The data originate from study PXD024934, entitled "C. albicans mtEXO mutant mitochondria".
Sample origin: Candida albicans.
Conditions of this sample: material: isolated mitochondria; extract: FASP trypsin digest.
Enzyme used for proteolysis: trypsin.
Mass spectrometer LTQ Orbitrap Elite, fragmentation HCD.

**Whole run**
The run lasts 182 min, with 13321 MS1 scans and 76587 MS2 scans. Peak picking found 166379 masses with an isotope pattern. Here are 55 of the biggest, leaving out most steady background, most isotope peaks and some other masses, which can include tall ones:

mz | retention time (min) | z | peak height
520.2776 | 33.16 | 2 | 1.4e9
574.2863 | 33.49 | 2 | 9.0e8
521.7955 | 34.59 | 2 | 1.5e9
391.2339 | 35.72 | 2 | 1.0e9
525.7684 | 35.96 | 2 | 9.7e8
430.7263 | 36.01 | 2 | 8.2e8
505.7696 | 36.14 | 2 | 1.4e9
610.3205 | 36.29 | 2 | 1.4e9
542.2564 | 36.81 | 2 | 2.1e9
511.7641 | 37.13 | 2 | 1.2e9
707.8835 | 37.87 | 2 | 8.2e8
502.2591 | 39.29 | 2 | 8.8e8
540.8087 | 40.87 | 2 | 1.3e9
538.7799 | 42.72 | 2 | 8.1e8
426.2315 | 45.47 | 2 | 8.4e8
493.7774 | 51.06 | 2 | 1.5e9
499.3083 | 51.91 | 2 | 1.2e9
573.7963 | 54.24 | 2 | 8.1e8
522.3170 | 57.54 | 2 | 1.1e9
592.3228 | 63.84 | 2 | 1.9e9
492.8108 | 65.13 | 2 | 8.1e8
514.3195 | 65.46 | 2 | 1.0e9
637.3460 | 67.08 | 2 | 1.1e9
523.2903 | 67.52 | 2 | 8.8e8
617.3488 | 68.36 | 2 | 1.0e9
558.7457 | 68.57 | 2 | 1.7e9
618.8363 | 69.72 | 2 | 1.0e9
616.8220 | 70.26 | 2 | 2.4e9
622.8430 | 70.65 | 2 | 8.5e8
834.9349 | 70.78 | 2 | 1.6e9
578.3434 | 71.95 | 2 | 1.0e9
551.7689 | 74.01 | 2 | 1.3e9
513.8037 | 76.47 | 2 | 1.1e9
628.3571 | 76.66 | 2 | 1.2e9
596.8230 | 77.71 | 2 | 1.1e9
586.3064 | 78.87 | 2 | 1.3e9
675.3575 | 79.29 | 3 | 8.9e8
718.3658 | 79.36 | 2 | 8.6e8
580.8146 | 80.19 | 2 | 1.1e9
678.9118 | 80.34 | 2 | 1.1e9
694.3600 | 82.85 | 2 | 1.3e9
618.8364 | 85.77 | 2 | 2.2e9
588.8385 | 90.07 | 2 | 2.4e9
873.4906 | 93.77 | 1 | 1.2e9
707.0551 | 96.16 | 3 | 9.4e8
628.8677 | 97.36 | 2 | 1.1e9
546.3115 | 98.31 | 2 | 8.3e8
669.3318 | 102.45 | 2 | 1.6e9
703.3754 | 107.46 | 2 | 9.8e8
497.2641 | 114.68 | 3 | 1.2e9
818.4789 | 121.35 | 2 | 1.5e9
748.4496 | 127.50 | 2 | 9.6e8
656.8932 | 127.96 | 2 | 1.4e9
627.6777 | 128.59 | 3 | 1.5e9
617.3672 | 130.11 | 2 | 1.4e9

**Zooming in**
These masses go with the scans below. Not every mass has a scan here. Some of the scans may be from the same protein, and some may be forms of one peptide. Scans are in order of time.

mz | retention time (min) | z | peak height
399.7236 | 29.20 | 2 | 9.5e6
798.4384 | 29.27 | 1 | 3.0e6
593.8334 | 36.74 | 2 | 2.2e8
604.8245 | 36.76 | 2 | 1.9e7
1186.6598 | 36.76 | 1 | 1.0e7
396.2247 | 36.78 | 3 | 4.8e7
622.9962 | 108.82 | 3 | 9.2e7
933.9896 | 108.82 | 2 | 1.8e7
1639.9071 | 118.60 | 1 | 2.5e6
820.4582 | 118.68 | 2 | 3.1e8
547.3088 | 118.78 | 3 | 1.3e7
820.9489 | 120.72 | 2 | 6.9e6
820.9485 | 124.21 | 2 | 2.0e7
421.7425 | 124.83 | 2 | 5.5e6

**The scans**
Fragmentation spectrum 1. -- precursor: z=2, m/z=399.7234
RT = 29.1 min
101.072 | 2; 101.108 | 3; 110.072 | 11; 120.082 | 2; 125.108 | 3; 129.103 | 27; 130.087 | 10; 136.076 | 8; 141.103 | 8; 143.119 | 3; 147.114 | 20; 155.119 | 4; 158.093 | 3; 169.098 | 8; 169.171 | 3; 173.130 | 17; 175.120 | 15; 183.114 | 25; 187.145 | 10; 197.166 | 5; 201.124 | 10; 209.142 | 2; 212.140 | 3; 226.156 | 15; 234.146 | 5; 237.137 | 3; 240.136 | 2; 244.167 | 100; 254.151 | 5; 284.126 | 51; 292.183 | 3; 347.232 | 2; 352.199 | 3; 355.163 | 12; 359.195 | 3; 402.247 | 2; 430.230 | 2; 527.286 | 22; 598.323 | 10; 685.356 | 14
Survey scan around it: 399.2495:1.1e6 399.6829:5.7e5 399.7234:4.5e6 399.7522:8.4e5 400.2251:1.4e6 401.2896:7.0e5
Best candidate: LSAPADPK, probability 99%
Protein: ATP synthase subunit 4 (ATP4, Q59ZE0)
Matched peaks:
imm(K)	101.108
y1-H2O	129.103
y1-NH3	130.087
AP-CO internal	141.103
y1	147.114
AP internal	169.098
a2	173.130
b2-H2O	183.114
b2	201.124
y2-H2O	226.156
APA internal	240.136
y2	244.167
b3-H2O	254.151
PAD internal	284.126
APAD internal	355.163
y3	359.195
y4	430.230
y5	527.286
y6	598.323
y7	685.356

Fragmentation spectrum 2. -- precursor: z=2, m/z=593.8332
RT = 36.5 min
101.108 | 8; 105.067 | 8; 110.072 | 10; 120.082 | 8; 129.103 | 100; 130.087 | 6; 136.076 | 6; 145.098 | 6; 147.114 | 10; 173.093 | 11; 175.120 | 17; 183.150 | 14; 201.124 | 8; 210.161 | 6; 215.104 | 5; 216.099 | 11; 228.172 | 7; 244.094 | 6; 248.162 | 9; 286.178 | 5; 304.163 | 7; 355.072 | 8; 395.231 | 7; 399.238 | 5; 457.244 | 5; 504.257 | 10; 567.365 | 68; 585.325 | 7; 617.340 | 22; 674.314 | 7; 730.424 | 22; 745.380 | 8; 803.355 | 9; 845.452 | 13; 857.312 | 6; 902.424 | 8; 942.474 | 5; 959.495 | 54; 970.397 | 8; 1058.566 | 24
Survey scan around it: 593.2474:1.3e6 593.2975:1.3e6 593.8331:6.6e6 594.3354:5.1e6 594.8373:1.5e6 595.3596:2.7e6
Best candidate: KVNDILNQSR, probability 99%
Protein: ATP synthase subunit 4 (ATP4, Q59ZE0)
Matched peaks:
a1	101.108
y1	175.120
b2-H2O	210.161
b2	228.172
b4	457.244
y4	504.257
parent-NH3 2+	585.325
y5	617.340
y6	730.424
y7	845.452
y8-NH3	942.474
y8	959.495
y9	1058.566

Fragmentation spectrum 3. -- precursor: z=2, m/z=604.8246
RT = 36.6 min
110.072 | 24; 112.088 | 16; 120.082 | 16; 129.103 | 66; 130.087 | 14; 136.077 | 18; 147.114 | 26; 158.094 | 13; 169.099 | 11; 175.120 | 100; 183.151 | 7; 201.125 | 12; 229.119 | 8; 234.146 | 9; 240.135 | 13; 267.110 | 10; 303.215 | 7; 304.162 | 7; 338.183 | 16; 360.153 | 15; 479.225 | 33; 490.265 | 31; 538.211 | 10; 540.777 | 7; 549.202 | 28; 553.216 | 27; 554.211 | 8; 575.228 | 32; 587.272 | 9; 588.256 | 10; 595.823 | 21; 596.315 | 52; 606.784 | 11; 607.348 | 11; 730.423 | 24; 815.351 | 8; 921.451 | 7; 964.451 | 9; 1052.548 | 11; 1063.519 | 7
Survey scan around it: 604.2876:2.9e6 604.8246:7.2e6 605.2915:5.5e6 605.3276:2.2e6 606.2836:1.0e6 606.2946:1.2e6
Best candidate: KVNDILNQSR and a sodium ion in place of a proton (+21.982 Da), position not fixed by the fragments, probability 40%; else none of these, probability 60%
Protein: ATP synthase subunit 4 (ATP4, Q59ZE0), if the peptide is right
Matched peaks:
imm(R-NH3)	112.088
y1-NH3	158.094
y1	175.120
b4	479.225
y9 2+	540.777
parent-H2O 2+	595.823
parent-NH3 2+	596.315
y6	730.423
y8-NH3	964.451
y9-NH3	1063.519

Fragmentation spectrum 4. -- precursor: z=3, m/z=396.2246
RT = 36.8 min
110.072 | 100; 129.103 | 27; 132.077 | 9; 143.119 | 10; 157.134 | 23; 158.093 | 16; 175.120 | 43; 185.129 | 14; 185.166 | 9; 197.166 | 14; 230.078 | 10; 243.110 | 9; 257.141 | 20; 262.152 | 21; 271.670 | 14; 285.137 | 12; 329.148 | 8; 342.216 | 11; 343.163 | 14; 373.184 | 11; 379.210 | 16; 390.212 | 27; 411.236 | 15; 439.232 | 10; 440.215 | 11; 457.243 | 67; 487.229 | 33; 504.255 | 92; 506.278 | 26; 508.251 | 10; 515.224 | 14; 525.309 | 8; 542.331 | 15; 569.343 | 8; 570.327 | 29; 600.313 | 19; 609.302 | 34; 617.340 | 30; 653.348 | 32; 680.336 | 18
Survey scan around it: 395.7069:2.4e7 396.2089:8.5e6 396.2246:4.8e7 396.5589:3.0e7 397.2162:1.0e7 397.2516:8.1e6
The same neutral mass as scan 2, in a different charge state and at about the same time. Recurring here: that scan's b4, y1, y4 and y5.
Best candidate: KVNDILNQSR, probability 99%
Protein: ATP synthase subunit 4 (ATP4, Q59ZE0)
Matched peaks:
y1-NH3	158.093
y1	175.120
ND internal	230.078
NQ internal	243.110
y2	262.152
VND internal	329.148
b3	342.216
NDI internal	343.163
y3-NH3	373.184
y3	390.212
b4-H2O	439.232
b4-NH3	440.215
b4	457.243
y4-NH3	487.229
y4	504.255
a5	542.331
b5	570.327
y5-NH3	600.313
y5	617.340
Likely also present: LATEGFR, 2+, precursor 397.22. Ions: b2 185.129, y3 379.210, y4 508.251, y5 609.302, y6 680.336

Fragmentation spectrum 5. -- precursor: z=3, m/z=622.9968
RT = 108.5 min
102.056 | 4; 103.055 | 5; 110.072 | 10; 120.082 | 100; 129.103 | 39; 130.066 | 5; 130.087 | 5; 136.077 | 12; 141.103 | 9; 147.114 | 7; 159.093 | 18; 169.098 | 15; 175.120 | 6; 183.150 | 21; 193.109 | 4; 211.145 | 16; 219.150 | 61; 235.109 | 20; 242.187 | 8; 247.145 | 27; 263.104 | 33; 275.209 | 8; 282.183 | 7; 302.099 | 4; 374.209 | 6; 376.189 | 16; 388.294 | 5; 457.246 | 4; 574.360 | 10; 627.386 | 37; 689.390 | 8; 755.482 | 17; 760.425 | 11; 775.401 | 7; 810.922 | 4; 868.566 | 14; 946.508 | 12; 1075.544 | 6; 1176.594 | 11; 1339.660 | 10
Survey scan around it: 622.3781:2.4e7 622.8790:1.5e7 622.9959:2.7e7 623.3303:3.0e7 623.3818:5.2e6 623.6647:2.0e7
Best candidate: FVAPLYTEWADGEIKK, probability 99%
Protein: ATP synthase subunit 4 (ATP4, Q59ZE0)
Matched peaks:
imm(E)	102.056
imm(F)	120.082
y1-H2O	129.103
y1-NH3	130.087
imm(Y)	136.077
AP-CO internal	141.103
y1	147.114
imm(W)	159.093
AP internal	169.098
PL-CO internal	183.150
PL internal	211.145
a2	219.150
IK internal	242.187
b2	247.145
y2	275.209
APL internal	282.183
DGE internal	302.099
PLY internal	374.209
y3	388.294
y5	574.360
y6	689.390
y7	760.425
y13 2+	775.401
y14 2+	810.922
y8	946.508
y9	1075.544
y10	1176.594
y11	1339.660

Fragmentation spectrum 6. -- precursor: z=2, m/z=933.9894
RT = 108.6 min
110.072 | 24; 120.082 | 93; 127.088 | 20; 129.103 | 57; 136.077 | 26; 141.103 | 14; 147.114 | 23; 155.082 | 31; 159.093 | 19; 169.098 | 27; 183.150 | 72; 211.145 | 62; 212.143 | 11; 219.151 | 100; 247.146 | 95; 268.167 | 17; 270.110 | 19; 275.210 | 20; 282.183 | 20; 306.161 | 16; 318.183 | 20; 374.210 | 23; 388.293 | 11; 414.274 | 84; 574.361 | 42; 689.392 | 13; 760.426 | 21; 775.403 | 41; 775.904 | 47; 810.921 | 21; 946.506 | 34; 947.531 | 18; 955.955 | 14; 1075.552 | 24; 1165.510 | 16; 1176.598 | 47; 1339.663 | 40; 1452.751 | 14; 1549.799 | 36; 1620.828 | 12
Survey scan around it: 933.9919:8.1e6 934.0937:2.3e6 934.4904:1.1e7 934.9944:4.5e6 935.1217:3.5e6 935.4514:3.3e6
The same neutral mass as scan 5, in a different charge state and at about the same time. The peaks in common include that scan's y6, y7, y8, y9, y10, y11, y13 2+ and y14 2+.
Best candidate: FVAPLYTEWADGEIKK, probability 99%
Protein: ATP synthase subunit 4 (ATP4, Q59ZE0)
Matched peaks:
imm(F)	120.082
y1-H2O	129.103
imm(Y)	136.077
AP-CO internal	141.103
y1	147.114
imm(W)	159.093
AP internal	169.098
PL-CO internal	183.150
PL internal	211.145
a2	219.151
b2	247.146
VAP internal	268.167
y2	275.210
APL internal	282.183
b3	318.183
PLY internal	374.210
y3	388.293
y5	574.361
y6	689.392
y7	760.426
y13 2+	775.403
y13 2+ M+1	775.904
y14 2+	810.921
y8	946.506
y9	1075.552
y10	1176.598
y11	1339.663
y12	1452.751
y13	1549.799
y14	1620.828

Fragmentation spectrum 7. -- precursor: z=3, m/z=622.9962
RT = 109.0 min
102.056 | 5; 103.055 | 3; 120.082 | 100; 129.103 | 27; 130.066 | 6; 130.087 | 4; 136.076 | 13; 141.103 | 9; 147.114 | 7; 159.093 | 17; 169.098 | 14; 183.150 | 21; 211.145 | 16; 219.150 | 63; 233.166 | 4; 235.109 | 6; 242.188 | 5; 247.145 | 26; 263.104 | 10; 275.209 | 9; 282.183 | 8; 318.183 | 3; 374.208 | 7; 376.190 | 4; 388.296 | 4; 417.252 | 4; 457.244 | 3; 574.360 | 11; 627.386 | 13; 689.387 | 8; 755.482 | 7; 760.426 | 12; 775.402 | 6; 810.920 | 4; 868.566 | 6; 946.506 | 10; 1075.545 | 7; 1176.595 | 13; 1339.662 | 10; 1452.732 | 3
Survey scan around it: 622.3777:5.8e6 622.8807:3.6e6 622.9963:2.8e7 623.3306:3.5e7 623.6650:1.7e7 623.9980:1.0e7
The same precursor as scan 5. Shared peaks include that scan's y6, y7, y8, y9, y10, y11, y13 2+ and y14 2+.
Best candidate: FVAPLYTEWADGEIKK, probability 99%
Protein: ATP synthase subunit 4 (ATP4, Q59ZE0)
Matched peaks:
imm(E)	102.056
imm(F)	120.082
y1-H2O	129.103
y1-NH3	130.087
imm(Y)	136.076
AP-CO internal	141.103
y1	147.114
imm(W)	159.093
AP internal	169.098
PL-CO internal	183.150
PL internal	211.145
a2	219.150
IK internal	242.188
b2	247.145
y2	275.209
APL internal	282.183
b3	318.183
PLY internal	374.208
y3	388.296
y5	574.360
y6	689.387
y7	760.426
y13 2+	775.402
y14 2+	810.920
y8	946.506
y9	1075.545
y10	1176.595
y11	1339.662

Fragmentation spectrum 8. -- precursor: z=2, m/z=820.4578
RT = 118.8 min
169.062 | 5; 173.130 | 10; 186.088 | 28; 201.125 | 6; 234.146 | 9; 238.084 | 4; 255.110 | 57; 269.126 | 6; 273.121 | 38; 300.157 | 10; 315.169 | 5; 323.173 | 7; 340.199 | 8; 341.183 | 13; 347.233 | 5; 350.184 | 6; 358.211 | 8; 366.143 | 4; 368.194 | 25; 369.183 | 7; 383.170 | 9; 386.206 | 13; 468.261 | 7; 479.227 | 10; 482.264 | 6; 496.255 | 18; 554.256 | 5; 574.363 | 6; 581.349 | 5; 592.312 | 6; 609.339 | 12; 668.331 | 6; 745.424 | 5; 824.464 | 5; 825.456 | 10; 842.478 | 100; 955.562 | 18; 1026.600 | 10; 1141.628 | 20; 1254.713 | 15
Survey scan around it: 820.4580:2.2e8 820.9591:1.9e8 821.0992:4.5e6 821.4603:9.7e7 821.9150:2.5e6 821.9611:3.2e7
Best candidate: ANSIIDALPGNNLLSK, probability 99%
Protein: ATP synthase subunit 4 (ATP4, Q59ZE0)
Matched peaks:
b2-NH3	169.062
SI-CO internal	173.130
b2	186.088
SI internal	201.125
y2	234.146
b3-H2O	255.110
PGN internal	269.126
b3	273.121
IDA internal	300.157
NSI internal	315.169
y3	347.233
a4	358.211
b4-H2O	368.194
b4-NH3	369.183
PGNN internal	383.170
b4	386.206
b5-NH3	482.264
PGNNL internal	496.255
y5	574.363
PGNNLL internal	609.339
b7-NH3	668.331
y7	745.424
y8-H2O	824.464
y8-NH3	825.456
y8	842.478
y9	955.562
y10	1026.600
y11	1141.628
y12	1254.713

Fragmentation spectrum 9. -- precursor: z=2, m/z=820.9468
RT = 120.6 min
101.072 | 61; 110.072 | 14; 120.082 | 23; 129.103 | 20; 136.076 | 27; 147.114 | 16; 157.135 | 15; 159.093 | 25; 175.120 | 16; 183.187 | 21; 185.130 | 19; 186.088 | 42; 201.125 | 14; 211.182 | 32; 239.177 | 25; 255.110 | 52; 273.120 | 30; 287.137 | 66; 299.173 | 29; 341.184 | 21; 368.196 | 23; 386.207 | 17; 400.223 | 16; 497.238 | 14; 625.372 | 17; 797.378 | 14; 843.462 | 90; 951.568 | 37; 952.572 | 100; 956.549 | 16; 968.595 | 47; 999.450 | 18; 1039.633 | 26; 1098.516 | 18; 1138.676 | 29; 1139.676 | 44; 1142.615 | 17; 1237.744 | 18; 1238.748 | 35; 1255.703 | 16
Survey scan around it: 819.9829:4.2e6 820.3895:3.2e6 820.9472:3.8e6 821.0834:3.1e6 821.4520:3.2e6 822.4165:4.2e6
Best candidate: ANSIIDALPGNN(deam)LLSK, probability 45%; else ANSIIDALPGN(deam)NLLSK, probability 40%; else none of these, probability 15%
The site of the modification is ambiguous.
Protein: ATP synthase subunit 4 (ATP4, Q59ZE0)
Matched peaks (best match):
y1-H2O	129.103
y1	147.114
b2	186.088
b3-H2O	255.110
b3	273.120
b4-H2O	368.196
b4	386.207
PGNN(deam)L internal	497.238
y8	843.462
y9	956.549
y11	1142.615
y12	1255.703

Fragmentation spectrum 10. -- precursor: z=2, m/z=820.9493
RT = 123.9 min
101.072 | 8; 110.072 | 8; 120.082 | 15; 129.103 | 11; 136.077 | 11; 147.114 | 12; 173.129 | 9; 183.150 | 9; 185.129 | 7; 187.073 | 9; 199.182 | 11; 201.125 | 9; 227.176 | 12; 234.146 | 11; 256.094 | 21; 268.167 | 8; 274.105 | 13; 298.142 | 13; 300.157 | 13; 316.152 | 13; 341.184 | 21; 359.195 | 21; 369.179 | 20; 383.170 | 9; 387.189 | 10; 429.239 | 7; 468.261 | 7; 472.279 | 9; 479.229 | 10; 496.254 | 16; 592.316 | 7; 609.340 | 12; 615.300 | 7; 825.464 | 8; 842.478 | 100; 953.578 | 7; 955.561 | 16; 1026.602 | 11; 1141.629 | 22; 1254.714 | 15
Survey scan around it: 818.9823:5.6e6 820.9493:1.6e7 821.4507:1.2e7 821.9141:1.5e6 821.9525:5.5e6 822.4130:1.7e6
Relative to scan 8, the neutral mass is about 0.98 Da heavier. The peaks in common include scan 8's y2, y8, y9, y10, y11 and y12. Moved by the same mass: that scan's b2 to 187.073, b3 to 274.105, b4 to 387.189.
Best candidate: AN(deam)SIIDALPGNNLLSK, probability 98%
Protein: ATP synthase subunit 4 (ATP4, Q59ZE0)
Matched peaks:
y1-H2O	129.103
y1	147.114
SI-CO internal	173.129
AL internal	185.129
b2	187.073
II-CO internal	199.182
SI internal	201.125
II internal	227.176
y2	234.146
b3-H2O	256.094
LPG internal	268.167
b3	274.105
N(deam)SI-H2O internal	298.142
IDA internal	300.157
N(deam)SI internal	316.152
a4	359.195
b4-H2O	369.179
PGNN internal	383.170
b4	387.189
N(deam)SII internal	429.239
PGNNL internal	496.254
PGNNLL internal	609.340
b6	615.300
y8	842.478
y9	955.561
y10	1026.602
y11	1141.629
y12	1254.714

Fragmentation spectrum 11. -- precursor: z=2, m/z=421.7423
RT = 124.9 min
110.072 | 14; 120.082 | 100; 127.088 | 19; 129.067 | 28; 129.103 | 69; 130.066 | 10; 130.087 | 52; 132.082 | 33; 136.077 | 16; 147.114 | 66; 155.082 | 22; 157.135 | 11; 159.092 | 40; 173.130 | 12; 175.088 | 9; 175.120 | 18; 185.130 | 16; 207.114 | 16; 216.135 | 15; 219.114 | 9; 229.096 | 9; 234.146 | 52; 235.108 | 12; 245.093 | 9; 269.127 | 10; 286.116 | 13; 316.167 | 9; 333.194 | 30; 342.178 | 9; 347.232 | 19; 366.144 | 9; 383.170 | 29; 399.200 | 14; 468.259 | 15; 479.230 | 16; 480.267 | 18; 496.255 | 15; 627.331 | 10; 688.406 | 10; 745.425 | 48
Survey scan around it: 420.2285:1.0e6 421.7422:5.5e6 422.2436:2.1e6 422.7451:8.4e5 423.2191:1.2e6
Relative to scan 8, this peptide measures about 797.43 Da lighter. Recurring here: scan 8's y2, y3 and y7.
Best candidate: PGNNLLSK, probability 99%
Protein: ATP synthase subunit 4 (ATP4, Q59ZE0)
Matched peaks:
a2	127.088
y1-H2O	129.103
y1-NH3	130.087
y1	147.114
b2	155.082
y2-H2O	216.135
NN internal	229.096
y2	234.146
b3	269.127
GNN internal	286.116
NNL internal	342.178
y3	347.232
b4-NH3	366.144
b4	383.170
GNNL internal	399.200
a5	468.259
b5-NH3	479.230
b5	496.255
y6	688.406
y7	745.425

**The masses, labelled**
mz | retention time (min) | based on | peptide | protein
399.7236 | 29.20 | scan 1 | LSAPADPK | ATP4
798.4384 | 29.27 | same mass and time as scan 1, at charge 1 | LSAPADPK | ATP4
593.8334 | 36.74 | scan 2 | KVNDILNQSR | ATP4
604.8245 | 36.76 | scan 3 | KVNDILNQSR with a sodium ion in place of a proton (+21.982 Da) (unlocalised) (only a guess) | ATP4, if the peptide is right
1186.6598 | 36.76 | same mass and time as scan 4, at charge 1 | KVNDILNQSR | ATP4
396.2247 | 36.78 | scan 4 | KVNDILNQSR | ATP4
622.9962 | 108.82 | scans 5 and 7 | FVAPLYTEWADGEIKK | ATP4
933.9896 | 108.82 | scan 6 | FVAPLYTEWADGEIKK | ATP4
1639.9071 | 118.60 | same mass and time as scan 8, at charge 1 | ANSIIDALPGNNLLSK | ATP4
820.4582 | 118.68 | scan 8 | ANSIIDALPGNNLLSK | ATP4
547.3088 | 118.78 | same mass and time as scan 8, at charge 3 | ANSIIDALPGNNLLSK | ATP4
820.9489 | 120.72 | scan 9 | ANSIIDALPGNN(deam)LLSK (site uncertain) | ATP4
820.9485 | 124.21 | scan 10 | AN(deam)SIIDALPGNNLLSK | ATP4
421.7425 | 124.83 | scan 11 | PGNNLLSK | ATP4

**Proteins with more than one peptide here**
- Scans 1, 2, 4, 5, 6, 7, 8, 9, 10 and 11: 5 peptides of ATP synthase subunit 4 (ATP4, Q59ZE0). These scans cover residues 30-37, 40-55 and 97-121 of its 233 residues. Scan 3 may belong here too.